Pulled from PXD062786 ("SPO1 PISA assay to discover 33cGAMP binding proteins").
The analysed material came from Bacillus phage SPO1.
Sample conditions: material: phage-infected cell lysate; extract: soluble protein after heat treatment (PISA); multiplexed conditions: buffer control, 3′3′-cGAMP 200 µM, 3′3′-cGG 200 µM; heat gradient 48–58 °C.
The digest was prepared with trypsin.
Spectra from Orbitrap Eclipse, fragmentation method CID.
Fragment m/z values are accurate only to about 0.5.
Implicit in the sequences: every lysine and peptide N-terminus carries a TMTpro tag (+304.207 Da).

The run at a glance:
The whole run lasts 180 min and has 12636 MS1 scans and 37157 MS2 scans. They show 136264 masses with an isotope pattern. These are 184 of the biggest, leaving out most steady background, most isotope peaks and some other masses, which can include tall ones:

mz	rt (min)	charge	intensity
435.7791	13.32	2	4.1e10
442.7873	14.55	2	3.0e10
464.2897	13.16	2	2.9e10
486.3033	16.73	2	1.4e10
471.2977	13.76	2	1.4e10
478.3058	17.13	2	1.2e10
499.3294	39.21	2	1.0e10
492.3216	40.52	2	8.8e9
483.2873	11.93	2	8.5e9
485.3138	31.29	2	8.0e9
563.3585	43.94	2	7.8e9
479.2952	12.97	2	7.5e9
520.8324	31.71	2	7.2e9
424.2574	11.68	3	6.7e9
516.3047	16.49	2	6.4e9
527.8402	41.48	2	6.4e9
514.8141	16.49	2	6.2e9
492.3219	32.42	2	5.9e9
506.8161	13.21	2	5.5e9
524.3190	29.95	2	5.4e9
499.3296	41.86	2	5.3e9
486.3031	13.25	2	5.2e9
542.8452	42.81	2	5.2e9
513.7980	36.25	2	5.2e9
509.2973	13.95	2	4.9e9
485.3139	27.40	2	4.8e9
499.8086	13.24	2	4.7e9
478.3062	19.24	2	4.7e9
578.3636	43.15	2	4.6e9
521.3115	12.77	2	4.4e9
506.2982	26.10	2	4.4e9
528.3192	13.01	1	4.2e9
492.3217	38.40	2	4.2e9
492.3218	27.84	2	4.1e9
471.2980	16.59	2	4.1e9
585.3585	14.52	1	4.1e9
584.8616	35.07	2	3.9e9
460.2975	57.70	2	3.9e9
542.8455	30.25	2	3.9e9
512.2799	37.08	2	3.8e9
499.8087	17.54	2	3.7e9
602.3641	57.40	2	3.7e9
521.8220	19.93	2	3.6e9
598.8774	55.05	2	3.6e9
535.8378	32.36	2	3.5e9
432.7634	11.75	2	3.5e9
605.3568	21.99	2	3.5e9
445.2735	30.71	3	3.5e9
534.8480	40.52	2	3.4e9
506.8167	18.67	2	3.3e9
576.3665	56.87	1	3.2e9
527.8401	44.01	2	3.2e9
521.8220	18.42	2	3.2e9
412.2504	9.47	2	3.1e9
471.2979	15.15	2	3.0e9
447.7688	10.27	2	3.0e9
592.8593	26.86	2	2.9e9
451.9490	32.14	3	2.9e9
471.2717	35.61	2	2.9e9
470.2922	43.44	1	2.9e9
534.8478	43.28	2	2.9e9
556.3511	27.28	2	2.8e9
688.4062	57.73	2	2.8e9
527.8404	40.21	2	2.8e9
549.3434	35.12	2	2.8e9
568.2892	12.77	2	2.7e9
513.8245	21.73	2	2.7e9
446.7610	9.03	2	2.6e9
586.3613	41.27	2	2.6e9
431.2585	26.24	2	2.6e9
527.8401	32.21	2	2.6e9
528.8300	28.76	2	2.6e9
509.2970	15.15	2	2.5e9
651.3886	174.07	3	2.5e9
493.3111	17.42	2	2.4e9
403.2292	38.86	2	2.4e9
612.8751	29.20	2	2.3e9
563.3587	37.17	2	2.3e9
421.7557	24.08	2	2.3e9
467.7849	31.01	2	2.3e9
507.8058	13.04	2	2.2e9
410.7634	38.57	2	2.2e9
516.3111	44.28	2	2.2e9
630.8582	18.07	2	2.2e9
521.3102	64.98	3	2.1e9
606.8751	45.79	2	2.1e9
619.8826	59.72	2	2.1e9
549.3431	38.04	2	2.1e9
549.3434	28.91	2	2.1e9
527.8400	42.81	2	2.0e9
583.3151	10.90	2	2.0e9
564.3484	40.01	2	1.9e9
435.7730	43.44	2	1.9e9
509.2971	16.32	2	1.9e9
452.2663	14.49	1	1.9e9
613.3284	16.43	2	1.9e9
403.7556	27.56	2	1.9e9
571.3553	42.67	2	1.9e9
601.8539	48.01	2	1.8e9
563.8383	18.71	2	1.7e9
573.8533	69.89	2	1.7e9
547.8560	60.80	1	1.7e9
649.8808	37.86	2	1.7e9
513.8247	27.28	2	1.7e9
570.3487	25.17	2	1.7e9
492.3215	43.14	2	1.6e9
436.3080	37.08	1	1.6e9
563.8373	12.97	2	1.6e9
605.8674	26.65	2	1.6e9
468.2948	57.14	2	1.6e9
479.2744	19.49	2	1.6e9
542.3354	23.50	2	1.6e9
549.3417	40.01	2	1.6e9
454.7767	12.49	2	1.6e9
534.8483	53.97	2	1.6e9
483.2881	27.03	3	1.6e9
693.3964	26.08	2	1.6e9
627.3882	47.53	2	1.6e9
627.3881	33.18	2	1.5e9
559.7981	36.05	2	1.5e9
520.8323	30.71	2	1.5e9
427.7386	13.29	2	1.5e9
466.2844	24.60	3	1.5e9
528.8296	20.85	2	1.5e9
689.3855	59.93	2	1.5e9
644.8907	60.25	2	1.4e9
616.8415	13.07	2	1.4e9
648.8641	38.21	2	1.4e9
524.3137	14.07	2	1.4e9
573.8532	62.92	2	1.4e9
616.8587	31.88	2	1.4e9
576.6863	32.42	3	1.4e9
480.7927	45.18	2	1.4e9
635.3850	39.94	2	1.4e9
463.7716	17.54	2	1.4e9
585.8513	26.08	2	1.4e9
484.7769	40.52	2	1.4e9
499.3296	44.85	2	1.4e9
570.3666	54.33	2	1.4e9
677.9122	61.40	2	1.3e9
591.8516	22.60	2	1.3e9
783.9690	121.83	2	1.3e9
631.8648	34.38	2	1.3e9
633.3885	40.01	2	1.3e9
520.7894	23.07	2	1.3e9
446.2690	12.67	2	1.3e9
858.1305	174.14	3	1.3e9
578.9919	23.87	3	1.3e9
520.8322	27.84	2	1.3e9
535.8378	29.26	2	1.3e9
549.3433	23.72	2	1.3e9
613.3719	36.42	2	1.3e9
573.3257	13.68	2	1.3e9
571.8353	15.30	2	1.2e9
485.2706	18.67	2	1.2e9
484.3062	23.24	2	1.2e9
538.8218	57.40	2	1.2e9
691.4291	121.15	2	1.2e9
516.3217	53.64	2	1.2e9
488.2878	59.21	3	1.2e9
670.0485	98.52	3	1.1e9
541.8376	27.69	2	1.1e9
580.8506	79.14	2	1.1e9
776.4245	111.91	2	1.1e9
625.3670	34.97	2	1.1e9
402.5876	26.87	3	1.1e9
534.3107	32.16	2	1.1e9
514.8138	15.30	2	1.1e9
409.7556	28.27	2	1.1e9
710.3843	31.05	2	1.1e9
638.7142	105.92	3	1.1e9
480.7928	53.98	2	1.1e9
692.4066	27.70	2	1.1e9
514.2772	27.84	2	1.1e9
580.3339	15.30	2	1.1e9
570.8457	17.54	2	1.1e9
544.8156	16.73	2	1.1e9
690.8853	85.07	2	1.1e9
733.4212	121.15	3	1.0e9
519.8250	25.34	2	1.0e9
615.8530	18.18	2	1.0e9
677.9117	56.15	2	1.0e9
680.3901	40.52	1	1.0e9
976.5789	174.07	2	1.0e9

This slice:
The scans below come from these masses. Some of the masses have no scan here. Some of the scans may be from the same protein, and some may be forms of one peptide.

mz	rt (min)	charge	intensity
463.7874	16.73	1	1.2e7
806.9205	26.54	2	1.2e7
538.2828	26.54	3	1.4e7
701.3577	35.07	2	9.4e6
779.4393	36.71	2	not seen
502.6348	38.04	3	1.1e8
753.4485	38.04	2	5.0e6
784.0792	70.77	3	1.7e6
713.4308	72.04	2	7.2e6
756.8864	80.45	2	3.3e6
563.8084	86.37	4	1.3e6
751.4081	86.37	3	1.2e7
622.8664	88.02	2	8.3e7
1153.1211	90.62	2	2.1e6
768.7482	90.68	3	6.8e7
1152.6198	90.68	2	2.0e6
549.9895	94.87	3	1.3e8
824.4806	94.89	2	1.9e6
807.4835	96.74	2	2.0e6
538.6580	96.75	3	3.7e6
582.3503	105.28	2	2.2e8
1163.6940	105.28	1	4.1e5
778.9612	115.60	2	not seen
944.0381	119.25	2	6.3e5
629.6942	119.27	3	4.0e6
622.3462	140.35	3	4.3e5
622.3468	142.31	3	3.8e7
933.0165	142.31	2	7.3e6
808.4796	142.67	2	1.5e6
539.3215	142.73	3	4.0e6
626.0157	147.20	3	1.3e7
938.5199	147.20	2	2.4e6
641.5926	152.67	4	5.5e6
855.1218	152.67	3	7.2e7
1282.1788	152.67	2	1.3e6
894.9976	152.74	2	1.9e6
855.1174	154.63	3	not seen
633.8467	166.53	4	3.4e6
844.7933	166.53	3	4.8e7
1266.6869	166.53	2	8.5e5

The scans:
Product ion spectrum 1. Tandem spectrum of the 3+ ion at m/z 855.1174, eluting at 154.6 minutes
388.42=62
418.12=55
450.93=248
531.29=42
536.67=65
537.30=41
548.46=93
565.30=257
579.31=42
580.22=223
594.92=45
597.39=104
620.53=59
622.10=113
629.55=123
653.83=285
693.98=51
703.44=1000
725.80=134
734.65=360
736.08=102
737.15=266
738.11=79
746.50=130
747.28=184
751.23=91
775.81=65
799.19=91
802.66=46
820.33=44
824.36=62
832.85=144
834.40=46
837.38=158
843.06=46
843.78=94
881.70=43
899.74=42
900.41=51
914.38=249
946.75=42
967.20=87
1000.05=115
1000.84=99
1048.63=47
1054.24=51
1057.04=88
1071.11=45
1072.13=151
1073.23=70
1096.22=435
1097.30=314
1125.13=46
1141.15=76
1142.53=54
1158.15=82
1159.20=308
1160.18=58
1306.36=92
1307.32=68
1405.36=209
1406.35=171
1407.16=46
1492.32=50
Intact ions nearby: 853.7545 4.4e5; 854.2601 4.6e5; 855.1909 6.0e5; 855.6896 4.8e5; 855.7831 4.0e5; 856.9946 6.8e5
Best candidate: ILGYSEEPLVSGDYNGNK (prob. 0.99)
Peak annotations:
mz,ion
418.12,b1
450.93,y1
548.46,b7++
565.30,y2
622.10,y3
629.55,y9++
653.83,b9++
703.44,b10++
734.65,y11++
736.08,y4
747.28,b11++
751.23,b4
799.19,y12++
832.85,b13++
914.38,b14++
967.20,b6
1000.05,b16++
1054.24,y7-NH3
1057.04,b17++
1071.11,y7
1096.22,b7
1097.30,b7 M+1
1141.15,y8-NH3
1158.15,y8
1306.36,b9
1307.32,b9 M+1
1405.36,b10
1406.35,b10 M+1

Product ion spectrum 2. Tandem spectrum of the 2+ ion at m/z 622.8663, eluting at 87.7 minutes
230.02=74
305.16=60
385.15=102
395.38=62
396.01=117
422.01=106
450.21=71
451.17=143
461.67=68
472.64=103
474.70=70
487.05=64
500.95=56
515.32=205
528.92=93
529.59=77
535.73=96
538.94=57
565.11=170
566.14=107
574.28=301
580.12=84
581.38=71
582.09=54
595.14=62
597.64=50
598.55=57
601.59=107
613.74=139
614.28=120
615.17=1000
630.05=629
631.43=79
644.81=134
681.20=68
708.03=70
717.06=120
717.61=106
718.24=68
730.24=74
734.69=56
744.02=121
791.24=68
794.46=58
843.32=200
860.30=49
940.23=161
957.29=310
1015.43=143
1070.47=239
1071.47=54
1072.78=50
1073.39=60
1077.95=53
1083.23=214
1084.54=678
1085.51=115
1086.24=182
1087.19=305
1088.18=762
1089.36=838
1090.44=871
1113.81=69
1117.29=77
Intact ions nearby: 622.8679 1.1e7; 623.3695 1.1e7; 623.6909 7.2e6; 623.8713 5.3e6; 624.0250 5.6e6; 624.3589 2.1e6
Best candidate: PLDNVNIR (prob. 0.99)
Peak annotations:
mz,ion
385.15,y3-NH3
422.01,y7++
487.05,a2
515.32,b2
613.74,precursor-H2O++
615.17,y5
630.05,b3
730.24,y6
744.02,b4
843.32,y7 or b5
940.23,b6-NH3
957.29,b6
1070.47,b7
1071.47,b7 M+1

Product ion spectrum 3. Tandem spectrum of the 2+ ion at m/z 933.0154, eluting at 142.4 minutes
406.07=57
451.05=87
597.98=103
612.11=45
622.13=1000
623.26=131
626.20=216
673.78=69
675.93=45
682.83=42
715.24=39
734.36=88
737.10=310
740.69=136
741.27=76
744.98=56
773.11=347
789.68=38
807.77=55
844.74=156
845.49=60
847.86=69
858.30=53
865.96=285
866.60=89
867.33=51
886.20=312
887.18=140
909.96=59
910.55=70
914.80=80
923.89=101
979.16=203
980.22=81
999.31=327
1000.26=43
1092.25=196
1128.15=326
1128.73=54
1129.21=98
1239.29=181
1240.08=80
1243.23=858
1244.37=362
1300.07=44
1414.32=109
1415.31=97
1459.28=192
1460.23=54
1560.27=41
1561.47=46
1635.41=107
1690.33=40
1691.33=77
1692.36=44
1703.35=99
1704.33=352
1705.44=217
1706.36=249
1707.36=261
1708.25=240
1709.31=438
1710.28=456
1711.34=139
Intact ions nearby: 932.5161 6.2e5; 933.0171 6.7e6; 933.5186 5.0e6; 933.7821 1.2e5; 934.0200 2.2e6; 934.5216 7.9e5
Best candidate: TGYFLLEDGNK (prob. 0.99)
Peak annotations:
mz,ion
406.07,b1
451.05,y1
597.98,a3
622.13,y3
623.26,y3 M+1
626.20,b3
737.10,y4
744.98,a4
773.11,b4
858.30,a5
865.96,y5
886.20,b5
887.18,b5 M+1
923.89,precursor-H2O++
979.16,y6
980.22,y6 M+1
999.31,b6
1000.26,b6 M+1
1092.25,y7
1128.15,b7
1239.29,y8
1243.23,b8
1244.37,b8 M+1
1414.32,b10
1415.31,b10 M+1
1459.28,y10
1460.23,y10 M+1

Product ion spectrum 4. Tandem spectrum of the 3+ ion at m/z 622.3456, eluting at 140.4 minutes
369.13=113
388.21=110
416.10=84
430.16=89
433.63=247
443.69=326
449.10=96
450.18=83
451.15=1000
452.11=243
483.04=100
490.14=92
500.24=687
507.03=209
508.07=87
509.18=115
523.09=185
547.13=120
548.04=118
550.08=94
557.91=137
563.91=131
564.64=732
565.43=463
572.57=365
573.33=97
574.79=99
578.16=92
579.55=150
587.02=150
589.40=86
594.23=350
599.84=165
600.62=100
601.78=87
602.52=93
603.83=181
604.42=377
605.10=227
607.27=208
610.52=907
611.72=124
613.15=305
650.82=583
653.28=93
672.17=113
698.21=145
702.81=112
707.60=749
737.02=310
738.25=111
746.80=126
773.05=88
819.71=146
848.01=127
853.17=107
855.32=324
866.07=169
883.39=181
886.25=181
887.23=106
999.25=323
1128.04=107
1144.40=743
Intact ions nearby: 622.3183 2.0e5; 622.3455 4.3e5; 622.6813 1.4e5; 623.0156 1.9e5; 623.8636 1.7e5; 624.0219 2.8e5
The same neutral mass as scan 3, at another charge, but 2 min earlier. Recurring here: scan 3's b4, b5, b6, y1, y4 and y5.
Best candidate: TGYFLLEDGNK (prob. 0.99)
Peak annotations:
mz,ion
369.13,y4++
433.63,y5++
443.69,b5++
451.15,y1
452.11,y1 M+1
490.14,y6++
500.24,b6++
547.13,y2-H2O or y7++
564.64,b7++
613.15,b8-H2O++
650.82,b9++
707.60,b10++
737.02,y4
773.05,b4
866.07,y5
886.25,b5
887.23,b5 M+1
999.25,b6

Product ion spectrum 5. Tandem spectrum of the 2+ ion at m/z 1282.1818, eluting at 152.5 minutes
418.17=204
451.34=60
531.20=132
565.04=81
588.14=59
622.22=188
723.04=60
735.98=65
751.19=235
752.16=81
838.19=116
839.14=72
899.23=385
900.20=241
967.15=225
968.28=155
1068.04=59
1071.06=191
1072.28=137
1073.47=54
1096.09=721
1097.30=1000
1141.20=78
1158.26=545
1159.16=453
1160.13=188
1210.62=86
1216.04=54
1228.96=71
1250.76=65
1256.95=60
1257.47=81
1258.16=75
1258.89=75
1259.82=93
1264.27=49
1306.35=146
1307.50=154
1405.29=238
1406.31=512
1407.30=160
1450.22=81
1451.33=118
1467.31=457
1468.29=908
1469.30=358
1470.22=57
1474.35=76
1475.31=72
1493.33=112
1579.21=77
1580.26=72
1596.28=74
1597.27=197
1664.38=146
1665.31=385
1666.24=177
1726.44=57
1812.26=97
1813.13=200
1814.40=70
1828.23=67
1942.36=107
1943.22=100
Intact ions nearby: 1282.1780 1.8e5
Same neutral mass as scan 1, in a different charge state, but 2 min earlier. Shared peaks include scan 1's b7, b9, b10, y2, y3, y4, y7 and y8.
Best candidate: ILGYSEEPLVSGDYNGNK (prob. 0.99)
Peak annotations:
mz,ion
418.17,b1
531.20,b2
565.04,y2
588.14,b3
622.22,y3
723.04,a4
735.98,y4
751.19,b4
752.16,b4 M+1
838.19,b5
839.14,b5 M+1
899.23,y5
900.20,y5 M+1
967.15,b6
968.28,b6 M+1
1071.06,y7
1096.09,b7
1141.20,y8-NH3
1158.26,y8
1159.16,y8 M+1
1257.47,y9
1306.35,b9
1405.29,b10
1467.31,y11
1474.35,b11-H2O
1475.31,b11-H2O M+1
1664.38,b13

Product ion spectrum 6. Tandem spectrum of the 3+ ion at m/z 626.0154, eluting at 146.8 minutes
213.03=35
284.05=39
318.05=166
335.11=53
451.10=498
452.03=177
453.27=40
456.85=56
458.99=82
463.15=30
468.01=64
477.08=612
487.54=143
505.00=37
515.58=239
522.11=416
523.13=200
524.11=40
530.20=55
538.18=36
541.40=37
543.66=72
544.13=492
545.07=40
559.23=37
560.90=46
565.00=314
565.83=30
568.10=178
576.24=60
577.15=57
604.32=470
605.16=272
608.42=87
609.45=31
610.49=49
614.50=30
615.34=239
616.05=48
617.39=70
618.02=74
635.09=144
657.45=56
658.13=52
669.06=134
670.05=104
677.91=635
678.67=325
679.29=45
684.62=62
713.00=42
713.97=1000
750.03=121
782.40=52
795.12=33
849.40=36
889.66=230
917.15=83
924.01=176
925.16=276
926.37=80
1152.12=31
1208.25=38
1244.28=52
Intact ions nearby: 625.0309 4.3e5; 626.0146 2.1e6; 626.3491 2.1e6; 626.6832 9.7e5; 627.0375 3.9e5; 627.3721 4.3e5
Best candidate: VDLYEPDAFAK (prob. 0.99)
Peak annotations:
mz,ion
335.11,y3++
451.10,y1
452.03,y1 M+1
477.08,y6++
505.00,y2-NH3
522.11,y2
541.40,y7++
604.32,b8++
669.06,y3
677.91,b9++
679.29,y9++
795.12,b4
924.01,b5
1244.28,y8

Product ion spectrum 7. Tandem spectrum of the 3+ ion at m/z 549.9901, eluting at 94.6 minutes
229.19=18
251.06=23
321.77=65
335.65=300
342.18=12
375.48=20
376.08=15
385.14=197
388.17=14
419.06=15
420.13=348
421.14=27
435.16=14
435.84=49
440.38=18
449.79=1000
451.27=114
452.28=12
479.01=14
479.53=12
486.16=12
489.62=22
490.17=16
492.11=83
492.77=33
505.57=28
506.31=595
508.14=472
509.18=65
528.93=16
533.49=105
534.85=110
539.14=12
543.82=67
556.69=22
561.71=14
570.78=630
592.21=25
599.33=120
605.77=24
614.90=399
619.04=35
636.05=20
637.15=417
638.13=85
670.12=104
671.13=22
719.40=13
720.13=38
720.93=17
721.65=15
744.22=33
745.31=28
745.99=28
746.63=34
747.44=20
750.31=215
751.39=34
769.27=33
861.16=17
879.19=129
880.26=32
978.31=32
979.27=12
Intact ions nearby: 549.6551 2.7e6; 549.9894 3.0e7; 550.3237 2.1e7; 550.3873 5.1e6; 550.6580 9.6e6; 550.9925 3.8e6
Best candidate: DLHVEIEGK (prob. 0.99)
Peak annotations:
mz,ion
335.65,b3++
375.48,y4++
385.14,b4++
420.13,b1
421.14,b1 M+1
449.79,b5++
451.27,y1
452.28,y1 M+1
489.62,y6++
506.31,b6++
508.14,y2
509.18,y2 M+1
570.78,b7++
599.33,b8++
605.77,y8-H2O++
614.90,y8++
637.15,y3
638.13,y3 M+1
670.12,b3
671.13,b3 M+1
750.31,y4
751.39,y4 M+1
769.27,b4
879.19,y5
880.26,y5 M+1
978.31,y6
979.27,y6 M+1

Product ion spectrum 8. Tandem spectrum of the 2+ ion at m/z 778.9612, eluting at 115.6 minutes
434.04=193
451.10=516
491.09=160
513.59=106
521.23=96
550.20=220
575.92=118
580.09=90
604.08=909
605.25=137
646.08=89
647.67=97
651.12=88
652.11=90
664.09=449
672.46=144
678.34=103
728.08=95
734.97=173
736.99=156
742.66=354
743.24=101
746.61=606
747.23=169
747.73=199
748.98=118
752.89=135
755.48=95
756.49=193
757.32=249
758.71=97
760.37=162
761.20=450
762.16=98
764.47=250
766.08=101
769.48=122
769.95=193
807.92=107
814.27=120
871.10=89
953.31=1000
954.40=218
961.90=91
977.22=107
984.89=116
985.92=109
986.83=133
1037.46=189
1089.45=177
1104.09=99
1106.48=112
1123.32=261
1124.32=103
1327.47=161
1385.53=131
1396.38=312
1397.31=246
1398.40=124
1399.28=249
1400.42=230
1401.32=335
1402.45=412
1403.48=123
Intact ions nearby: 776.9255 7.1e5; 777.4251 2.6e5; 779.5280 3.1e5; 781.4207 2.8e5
Best candidate: EGLPLYEK (prob. 0.95)
Peak annotations:
mz,ion
434.04,b1
451.10,y1
491.09,b2
580.09,y2
604.08,b3
605.25,b3 M+1
743.24,y3
769.95,precursor-H2O++
814.27,b5
953.31,y5
954.40,y5 M+1
977.22,b6
1106.48,b7
1123.32,y7
1124.32,y7 M+1

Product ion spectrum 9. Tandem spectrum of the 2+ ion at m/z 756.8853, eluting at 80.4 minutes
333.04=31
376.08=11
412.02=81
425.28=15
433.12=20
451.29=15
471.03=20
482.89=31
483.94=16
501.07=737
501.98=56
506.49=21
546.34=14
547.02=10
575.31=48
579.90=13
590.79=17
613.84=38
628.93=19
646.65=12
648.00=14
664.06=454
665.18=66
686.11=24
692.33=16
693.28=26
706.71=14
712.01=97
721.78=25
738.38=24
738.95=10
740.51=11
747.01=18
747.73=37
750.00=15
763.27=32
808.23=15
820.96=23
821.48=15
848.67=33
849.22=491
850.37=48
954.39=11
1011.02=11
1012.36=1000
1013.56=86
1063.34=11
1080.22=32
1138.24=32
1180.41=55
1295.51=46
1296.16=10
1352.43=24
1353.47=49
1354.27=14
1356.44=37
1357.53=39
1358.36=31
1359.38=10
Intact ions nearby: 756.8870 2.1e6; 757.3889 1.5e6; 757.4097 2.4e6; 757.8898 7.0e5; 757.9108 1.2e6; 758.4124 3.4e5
Best candidate: QM[Oxidation]GIVYPADQA (prob. 0.99)
Peak annotations:
mz,ion
333.04,y3
501.07,y5
501.98,y5 M+1
664.06,y6
665.18,y6 M+1
747.73,precursor-H2O++
763.27,y7
849.22,b5
850.37,b5 M+1
1012.36,b6
1013.56,b6 M+1
1080.22,y10
1180.41,b8
1295.51,b9

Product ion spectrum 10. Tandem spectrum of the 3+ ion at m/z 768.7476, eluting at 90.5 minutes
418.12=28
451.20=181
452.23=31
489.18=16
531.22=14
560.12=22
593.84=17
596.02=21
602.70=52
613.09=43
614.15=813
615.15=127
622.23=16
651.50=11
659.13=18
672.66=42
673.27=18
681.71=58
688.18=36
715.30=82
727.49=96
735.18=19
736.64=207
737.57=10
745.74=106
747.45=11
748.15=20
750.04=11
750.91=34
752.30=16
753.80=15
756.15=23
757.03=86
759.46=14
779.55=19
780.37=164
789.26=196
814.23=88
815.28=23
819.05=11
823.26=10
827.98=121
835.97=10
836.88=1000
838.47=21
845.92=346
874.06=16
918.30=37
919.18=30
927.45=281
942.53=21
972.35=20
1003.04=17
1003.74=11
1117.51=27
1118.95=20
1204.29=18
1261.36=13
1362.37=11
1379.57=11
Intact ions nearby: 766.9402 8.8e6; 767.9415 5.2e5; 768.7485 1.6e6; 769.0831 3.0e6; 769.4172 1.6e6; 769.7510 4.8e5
Best candidate: LAAQGEENSGTQSIYK (prob. 0.99)
Peak annotations:
mz,ion
418.12,b1
451.20,y1
452.23,y1 M+1
560.12,b3
602.70,b9++
614.15,y2
615.15,y2 M+1
672.66,b11-H2O++
681.71,b11++
688.18,b4
727.49,y3
736.64,b12-H2O++
745.74,b12++
780.37,y11++ or b13-H2O++
789.26,b13++
814.23,y4
815.28,y4 M+1
836.88,b14-H2O++
845.92,b14++
918.30,b15-H2O++
927.45,b15++
942.53,y5
1117.51,b8

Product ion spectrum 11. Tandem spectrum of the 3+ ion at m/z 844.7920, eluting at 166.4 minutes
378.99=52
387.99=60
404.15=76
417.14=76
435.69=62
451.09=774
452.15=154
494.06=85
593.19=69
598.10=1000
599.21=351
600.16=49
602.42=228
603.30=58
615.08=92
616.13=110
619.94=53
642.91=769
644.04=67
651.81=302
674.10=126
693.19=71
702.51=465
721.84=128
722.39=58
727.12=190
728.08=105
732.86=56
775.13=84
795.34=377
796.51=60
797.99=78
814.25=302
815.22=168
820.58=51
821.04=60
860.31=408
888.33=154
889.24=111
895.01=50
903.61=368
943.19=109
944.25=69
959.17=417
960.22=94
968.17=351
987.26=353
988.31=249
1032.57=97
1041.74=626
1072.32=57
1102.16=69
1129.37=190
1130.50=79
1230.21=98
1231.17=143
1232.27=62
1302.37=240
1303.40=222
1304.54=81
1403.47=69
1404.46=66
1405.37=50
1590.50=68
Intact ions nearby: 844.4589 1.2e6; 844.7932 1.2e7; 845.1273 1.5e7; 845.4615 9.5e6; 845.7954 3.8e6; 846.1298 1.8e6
Best candidate: VGNVTLVDTVTGEESEFK (prob. 0.99)
Peak annotations:
mz,ion
387.99,b5++
404.15,b1
451.09,y1
452.15,y1 M+1
494.06,b7++
593.19,b9-H2O++
598.10,y2
599.21,y2 M+1
602.42,b9++
616.13,y8++
642.91,b10-H2O++
651.81,b10++
674.10,b4
693.19,b11-H2O++
702.51,b11++
721.84,b12-H2O++
727.12,y3
728.08,y3 M+1
775.13,b5
795.34,b13++
814.25,y4
815.22,y4 M+1
860.31,b14++ or a6
888.33,b6
889.24,b6 M+1
903.61,b15++
943.19,y5
944.25,y5 M+1
968.17,b16++
987.26,b7
988.31,b7 M+1
1032.57,b17-H2O++
1041.74,b17++
1072.32,y6
1129.37,y7
1130.50,y7 M+1
1403.47,b11
1404.46,b11 M+1

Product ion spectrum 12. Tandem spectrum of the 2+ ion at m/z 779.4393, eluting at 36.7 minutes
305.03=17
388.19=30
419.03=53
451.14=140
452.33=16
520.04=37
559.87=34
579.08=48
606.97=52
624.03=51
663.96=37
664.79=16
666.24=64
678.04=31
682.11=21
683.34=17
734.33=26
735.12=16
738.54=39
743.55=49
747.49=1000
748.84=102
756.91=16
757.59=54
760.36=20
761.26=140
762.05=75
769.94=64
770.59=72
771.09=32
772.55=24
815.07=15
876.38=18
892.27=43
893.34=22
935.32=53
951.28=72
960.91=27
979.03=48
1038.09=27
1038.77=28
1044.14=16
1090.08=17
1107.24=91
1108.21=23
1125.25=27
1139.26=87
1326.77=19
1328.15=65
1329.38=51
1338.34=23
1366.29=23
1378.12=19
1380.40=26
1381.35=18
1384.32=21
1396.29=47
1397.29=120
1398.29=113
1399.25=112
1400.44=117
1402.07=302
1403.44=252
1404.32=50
Best candidate: NTSGDLSQK (prob. 0.99)
Peak annotations:
mz,ion
419.03,b1
451.14,y1
452.33,y1 M+1
520.04,b2
606.97,b3
663.96,b4
664.79,b4 M+1
666.24,y3
761.26,y4-H2O or b5-H2O
892.27,b6
893.34,b6 M+1
1107.24,b8
1108.21,b8 M+1
1139.26,y8

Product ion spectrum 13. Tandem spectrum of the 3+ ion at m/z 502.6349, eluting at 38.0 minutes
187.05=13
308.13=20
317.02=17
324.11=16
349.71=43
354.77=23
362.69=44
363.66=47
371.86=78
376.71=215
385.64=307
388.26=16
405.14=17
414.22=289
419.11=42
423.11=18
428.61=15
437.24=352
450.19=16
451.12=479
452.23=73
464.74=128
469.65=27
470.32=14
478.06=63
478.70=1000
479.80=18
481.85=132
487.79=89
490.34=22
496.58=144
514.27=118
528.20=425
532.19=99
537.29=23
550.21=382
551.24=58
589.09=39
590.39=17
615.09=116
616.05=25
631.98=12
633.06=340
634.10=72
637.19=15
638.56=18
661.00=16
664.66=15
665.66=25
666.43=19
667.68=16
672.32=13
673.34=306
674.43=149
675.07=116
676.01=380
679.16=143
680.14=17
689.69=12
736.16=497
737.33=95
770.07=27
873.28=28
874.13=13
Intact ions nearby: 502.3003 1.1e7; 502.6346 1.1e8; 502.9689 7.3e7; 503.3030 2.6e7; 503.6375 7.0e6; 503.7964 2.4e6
Best candidate: NITHGEVK (prob. 0.99)
Peak annotations:
mz,ion
376.71,b4-H2O++
385.64,b4++
414.22,b5++
419.11,b1
437.24,y5++
451.12,y1
452.23,y1 M+1
469.65,b6-H2O++
478.70,b6++
487.79,y6++
496.58,precursor-H2O+++
514.27,b2-H2O
528.20,b7++
532.19,b2
550.21,y2
551.24,y2 M+1
615.09,b3-H2O
616.05,b3-H2O M+1
633.06,b3
634.10,b3 M+1
679.16,y3
680.14,y3 M+1
736.16,y4
737.33,y4 M+1
770.07,b4
873.28,y5
874.13,y5 M+1

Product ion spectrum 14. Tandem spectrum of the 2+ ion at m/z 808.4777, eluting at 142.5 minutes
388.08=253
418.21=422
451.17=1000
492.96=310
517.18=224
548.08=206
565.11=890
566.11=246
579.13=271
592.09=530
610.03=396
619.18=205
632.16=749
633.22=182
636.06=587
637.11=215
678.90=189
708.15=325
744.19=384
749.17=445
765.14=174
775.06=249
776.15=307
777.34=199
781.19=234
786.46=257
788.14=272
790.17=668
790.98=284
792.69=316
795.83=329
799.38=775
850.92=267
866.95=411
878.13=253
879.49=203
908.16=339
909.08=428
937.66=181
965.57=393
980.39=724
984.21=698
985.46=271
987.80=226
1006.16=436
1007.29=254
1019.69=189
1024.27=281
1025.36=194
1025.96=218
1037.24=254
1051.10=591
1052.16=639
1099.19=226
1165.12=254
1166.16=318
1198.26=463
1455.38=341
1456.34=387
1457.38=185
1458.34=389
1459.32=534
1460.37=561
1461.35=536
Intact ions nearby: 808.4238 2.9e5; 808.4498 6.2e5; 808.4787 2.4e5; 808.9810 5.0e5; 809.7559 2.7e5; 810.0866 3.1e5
Best candidate: IVDYIEQK (prob. 0.95)
Peak annotations:
mz,ion
418.21,b1
451.17,y1
492.96,y5++
517.18,b2
579.13,y2
632.16,b3
633.22,b3 M+1
708.15,y3
799.38,precursor-H2O++
908.16,b5
984.21,y5
1037.24,b6
1099.19,y6
1198.26,y7

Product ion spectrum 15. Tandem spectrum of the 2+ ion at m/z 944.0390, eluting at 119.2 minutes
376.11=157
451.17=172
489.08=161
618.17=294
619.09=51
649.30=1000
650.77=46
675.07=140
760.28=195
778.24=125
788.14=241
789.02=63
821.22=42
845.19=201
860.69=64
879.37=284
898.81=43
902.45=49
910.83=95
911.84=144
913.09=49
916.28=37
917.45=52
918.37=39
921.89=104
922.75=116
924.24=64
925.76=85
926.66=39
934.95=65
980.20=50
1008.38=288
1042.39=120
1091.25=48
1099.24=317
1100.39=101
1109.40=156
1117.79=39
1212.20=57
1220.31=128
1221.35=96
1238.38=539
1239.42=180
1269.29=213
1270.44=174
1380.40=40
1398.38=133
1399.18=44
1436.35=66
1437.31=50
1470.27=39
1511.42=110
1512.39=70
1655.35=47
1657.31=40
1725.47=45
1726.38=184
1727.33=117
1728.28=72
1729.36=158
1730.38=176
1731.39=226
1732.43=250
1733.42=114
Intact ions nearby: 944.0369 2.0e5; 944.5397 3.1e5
Best candidate: ALEGLGYTEPTK (prob. 0.99)
Peak annotations:
mz,ion
376.11,b1
451.17,y1
489.08,b2
618.17,b3
619.09,b3 M+1
649.30,y3
675.07,b4
760.28,a5 or y4-H2O
778.24,y4
788.14,b5
789.02,b5 M+1
845.19,b6
879.37,y5
934.95,precursor-H2O++
1008.38,b7
1042.39,y6
1091.25,b8-H2O
1099.24,y7
1100.39,y7 M+1
1109.40,b8
1220.31,b9-H2O
1221.35,b9-H2O M+1
1238.38,b9
1239.42,b9 M+1
1269.29,y9
1270.44,y9 M+1
1380.40,y10-H2O
1398.38,y10
1399.18,y10 M+1
1436.35,b11
1437.31,b11 M+1
1511.42,y11
1512.39,y11 M+1

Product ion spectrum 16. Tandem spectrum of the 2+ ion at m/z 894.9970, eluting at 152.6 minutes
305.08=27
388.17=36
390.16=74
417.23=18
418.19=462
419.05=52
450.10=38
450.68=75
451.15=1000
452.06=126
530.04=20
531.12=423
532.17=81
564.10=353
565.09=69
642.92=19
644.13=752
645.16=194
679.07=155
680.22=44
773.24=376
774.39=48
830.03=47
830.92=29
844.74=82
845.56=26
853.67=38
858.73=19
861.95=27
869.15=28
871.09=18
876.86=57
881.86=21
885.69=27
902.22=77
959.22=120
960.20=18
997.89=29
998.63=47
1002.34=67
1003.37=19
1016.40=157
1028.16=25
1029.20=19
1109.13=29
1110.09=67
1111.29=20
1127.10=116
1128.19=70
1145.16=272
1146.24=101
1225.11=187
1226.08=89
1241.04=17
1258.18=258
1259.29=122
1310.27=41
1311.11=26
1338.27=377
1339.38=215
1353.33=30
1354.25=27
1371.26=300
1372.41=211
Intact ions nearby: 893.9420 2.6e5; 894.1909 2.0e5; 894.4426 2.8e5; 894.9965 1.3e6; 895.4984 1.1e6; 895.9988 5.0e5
Best candidate: no reliable match

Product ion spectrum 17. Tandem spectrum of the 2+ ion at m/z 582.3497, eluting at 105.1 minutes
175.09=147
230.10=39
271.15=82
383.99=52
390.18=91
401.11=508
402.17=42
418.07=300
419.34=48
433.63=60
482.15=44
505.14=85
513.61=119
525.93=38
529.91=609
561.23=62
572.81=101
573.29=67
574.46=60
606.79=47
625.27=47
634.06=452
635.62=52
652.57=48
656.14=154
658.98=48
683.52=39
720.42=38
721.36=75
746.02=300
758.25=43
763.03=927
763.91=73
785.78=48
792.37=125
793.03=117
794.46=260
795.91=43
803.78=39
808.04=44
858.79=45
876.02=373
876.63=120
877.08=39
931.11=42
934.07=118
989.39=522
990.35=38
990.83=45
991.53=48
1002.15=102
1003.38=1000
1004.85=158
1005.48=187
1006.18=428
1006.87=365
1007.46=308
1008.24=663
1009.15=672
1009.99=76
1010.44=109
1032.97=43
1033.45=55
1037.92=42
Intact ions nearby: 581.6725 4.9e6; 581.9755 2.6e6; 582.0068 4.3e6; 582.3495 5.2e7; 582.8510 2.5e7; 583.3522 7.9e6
Best candidate: LSEELLR (prob. 0.98)
Peak annotations:
mz,ion
175.09,y1
383.99,y3-NH3
390.18,a1
401.11,y3
402.17,y3 M+1
418.07,b1
505.14,b2
529.91,y4
573.29,precursor-H2O++
634.06,b3
658.98,y5
746.02,y6
763.03,b4
763.91,b4 M+1
876.02,b5
989.39,b6
990.35,b6 M+1

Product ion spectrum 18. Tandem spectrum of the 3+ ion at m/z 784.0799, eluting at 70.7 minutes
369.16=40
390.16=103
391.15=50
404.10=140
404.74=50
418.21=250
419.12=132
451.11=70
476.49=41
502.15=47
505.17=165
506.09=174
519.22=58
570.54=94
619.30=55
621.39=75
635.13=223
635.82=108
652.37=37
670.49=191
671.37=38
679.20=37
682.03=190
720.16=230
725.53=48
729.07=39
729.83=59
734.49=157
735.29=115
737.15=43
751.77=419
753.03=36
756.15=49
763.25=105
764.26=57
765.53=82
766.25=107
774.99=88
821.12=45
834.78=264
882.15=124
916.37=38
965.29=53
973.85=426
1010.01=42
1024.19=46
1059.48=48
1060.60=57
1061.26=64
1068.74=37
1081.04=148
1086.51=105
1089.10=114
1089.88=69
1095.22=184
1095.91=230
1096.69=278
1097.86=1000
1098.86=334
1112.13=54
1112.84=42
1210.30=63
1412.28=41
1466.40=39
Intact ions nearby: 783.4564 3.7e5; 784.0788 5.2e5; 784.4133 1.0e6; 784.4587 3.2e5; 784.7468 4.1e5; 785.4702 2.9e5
Best candidate: KFQQEAQAEYDQTR (prob. 0.99)
Peak annotations:
mz,ion
369.16,b1++
404.10,y3
506.09,y8++
519.22,y4
570.54,b4++
635.13,b5++
682.03,y5
734.49,b7++
737.15,b1
834.78,b9++
882.15,y7
916.37,b10++
973.85,b11++
1081.04,y9
1210.30,y10
1466.40,y12

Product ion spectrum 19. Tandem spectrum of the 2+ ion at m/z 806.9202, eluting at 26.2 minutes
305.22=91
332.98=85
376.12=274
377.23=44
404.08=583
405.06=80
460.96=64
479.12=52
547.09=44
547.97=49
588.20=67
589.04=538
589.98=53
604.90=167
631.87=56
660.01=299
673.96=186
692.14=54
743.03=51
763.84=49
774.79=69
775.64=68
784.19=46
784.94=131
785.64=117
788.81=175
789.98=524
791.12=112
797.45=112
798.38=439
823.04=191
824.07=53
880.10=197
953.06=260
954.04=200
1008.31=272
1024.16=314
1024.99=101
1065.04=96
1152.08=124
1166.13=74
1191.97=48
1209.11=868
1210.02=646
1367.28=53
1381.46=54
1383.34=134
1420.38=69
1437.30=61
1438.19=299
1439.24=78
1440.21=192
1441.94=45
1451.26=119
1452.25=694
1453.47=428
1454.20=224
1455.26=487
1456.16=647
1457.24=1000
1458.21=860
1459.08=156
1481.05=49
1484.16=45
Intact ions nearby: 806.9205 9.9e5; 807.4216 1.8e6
Best candidate: VGQAYGQGTNSAR (prob. 0.99)
Peak annotations:
mz,ion
332.98,y3
404.08,b1
405.06,b1 M+1
460.96,b2
547.97,y5
589.04,b3
589.98,b3 M+1
604.90,y6 or y12++
660.01,b4
789.98,y8
791.12,y8 M+1
797.45,precursor-H2O++
798.38,precursor-NH3++
823.04,b5
824.07,b5 M+1
880.10,b6
953.06,y9
954.04,y9 M+1
1008.31,b7
1024.16,y10
1024.99,y10 M+1
1152.08,y11
1166.13,b9
1209.11,y12
1210.02,y12 M+1
1367.28,b11
1420.38,b12-H2O

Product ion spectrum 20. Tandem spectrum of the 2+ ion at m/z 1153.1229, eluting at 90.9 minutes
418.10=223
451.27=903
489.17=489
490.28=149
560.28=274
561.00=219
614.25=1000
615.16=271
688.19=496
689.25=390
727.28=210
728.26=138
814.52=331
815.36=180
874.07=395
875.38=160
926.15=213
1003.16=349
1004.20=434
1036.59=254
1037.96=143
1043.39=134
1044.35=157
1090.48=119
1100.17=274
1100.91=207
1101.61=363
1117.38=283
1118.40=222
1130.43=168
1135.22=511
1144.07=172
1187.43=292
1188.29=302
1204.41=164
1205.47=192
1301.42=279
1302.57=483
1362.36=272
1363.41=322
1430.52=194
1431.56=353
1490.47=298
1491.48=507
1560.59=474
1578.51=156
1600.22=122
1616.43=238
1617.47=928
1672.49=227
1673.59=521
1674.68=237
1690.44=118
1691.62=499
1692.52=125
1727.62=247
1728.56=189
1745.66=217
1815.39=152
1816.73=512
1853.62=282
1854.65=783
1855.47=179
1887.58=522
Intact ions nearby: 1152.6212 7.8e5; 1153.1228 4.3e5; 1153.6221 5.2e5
Best candidate: LAAQGEENSGTQSIYK picked at isotope +1 (prob. 0.40); alternatively LAAQGEENSGTQ[Deamidated]SIYK (prob. 0.30); alternatively LAAQGEEN[Deamidated]SGTQSIYK (prob. 0.25); alternatively LAAQ[Deamidated]GEENSGTQSIYK (prob. 0.05)
Deamidation and a 13C precursor both add about 1 Da.
Peak annotations, taking the likeliest candidate:
mz,ion
418.10,b1
451.27,y1
489.17,b2
490.28,b2 M+1
560.28,b3
614.25,y2
615.16,y2 M+1
688.19,b4
727.28,y3 or b5-H2O
814.52,y4
815.36,y4 M+1
874.07,b6
1003.16,b7
1043.39,y6
1100.17,y7 or b8-NH3
1117.38,b8
1118.40,b8 M+1
1187.43,y8
1204.41,b9
1301.42,y9
1362.36,b11
1430.52,y10
1490.47,b12
1560.59,b13-NH3
1616.43,y12
1690.44,b14
1727.62,y13-NH3
1728.56,y13-NH3 M+1
1853.62,b15

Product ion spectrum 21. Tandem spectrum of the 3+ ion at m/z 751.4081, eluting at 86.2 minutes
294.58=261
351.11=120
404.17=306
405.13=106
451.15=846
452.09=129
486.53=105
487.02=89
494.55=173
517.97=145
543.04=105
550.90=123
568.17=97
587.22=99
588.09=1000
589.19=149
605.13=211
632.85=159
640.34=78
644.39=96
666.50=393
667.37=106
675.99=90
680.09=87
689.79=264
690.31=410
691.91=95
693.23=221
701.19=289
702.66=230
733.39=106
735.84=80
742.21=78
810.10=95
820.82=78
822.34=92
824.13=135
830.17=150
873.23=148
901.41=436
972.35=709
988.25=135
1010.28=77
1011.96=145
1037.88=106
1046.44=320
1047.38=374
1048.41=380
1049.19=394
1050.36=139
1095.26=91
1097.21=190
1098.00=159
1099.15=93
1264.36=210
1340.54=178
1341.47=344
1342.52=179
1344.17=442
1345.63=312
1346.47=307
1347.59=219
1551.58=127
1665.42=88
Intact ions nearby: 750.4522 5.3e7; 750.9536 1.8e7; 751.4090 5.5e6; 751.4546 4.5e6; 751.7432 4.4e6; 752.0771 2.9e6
Best candidate: VNSPGGGVYESAEIHK (prob. 0.99)
Peak annotations:
mz,ion
294.58,y2++
351.11,y3++
404.17,b1
405.13,b1 M+1
451.15,y1
452.09,y1 M+1
486.53,b8++
494.55,y6++
568.17,b9++
587.22,b3-H2O
588.09,y2
589.19,y2 M+1
605.13,b3
632.85,b10++
675.99,b11++
690.31,y9++
701.19,y3
702.66,b12-H2O++
742.21,b5-NH3
824.13,y13++ or b14-H2O++
830.17,y4
873.23,b7
901.41,y5
972.35,b8
988.25,y6
1264.36,b10
1551.58,b13

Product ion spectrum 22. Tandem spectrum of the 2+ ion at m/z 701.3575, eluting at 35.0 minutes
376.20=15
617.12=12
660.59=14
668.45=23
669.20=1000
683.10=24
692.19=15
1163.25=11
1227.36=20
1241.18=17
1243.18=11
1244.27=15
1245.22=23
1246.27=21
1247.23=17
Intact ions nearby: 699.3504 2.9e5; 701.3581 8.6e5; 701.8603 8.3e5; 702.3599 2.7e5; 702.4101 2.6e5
Best candidate: ALQYQGM[Oxidation]DR (prob. 0.50)
Peak annotations:
mz,ion
1227.36,b8

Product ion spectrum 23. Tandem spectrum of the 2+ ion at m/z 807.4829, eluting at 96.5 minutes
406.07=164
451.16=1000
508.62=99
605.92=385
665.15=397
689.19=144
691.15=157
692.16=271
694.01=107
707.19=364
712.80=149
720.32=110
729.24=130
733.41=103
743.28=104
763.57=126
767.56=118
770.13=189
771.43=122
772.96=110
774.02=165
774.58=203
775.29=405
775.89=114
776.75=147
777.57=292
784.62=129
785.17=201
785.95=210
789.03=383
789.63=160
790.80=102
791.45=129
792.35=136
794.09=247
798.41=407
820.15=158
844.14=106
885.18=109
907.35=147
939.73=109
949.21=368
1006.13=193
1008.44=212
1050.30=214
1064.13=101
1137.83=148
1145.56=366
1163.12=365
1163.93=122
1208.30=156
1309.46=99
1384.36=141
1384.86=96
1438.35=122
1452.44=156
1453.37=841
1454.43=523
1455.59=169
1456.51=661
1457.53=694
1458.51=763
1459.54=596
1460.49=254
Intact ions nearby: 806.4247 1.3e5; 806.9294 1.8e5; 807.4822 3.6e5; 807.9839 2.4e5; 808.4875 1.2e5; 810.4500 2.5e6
Best candidate: TAETIETIK (prob. 0.99)
Peak annotations:
mz,ion
406.07,b1
451.16,y1
605.92,b3
665.15,y3
689.19,b4-H2O
707.19,b4
794.09,y4
798.41,precursor-H2O++
820.15,b5
907.35,y5
949.21,b6
1008.44,y6
1050.30,b7
1208.30,y8

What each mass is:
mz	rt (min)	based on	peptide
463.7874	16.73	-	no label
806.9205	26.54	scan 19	VGQAYGQGTNSAR
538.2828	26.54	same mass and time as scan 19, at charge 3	VGQAYGQGTNSAR
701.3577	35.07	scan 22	ALQYQGM[Oxidation]DR (uncertain)
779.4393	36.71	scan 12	NTSGDLSQK
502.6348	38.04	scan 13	NITHGEVK
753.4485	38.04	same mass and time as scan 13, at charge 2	NITHGEVK
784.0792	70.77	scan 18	KFQQEAQAEYDQTR
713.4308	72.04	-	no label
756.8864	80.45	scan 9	QM[Oxidation]GIVYPADQA
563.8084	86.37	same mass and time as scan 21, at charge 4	VNSPGGGVYESAEIHK
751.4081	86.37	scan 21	VNSPGGGVYESAEIHK
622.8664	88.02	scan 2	PLDNVNIR
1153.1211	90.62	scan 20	LAAQGEENSGTQSIYK picked at isotope +1 (uncertain)
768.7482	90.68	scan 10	LAAQGEENSGTQSIYK
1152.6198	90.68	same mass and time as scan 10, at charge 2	LAAQGEENSGTQSIYK
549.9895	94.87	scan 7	DLHVEIEGK
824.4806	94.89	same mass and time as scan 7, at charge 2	DLHVEIEGK
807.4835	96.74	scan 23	TAETIETIK
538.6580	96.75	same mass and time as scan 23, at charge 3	TAETIETIK
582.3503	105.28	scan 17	LSEELLR
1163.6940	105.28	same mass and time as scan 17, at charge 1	LSEELLR
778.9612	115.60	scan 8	EGLPLYEK
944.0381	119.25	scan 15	ALEGLGYTEPTK
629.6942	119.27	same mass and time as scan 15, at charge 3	ALEGLGYTEPTK
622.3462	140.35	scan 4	TGYFLLEDGNK
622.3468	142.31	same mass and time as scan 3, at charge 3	TGYFLLEDGNK
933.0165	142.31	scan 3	TGYFLLEDGNK
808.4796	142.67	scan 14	IVDYIEQK
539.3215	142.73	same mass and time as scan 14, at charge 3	IVDYIEQK
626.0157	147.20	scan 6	VDLYEPDAFAK
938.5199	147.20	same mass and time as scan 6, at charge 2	VDLYEPDAFAK
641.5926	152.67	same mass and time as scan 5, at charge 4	ILGYSEEPLVSGDYNGNK
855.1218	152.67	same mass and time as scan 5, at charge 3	ILGYSEEPLVSGDYNGNK
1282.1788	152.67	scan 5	ILGYSEEPLVSGDYNGNK
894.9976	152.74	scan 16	no label
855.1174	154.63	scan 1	ILGYSEEPLVSGDYNGNK
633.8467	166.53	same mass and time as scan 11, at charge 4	VGNVTLVDTVTGEESEFK
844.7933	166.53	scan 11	VGNVTLVDTVTGEESEFK
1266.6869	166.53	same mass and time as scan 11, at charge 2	VGNVTLVDTVTGEESEFK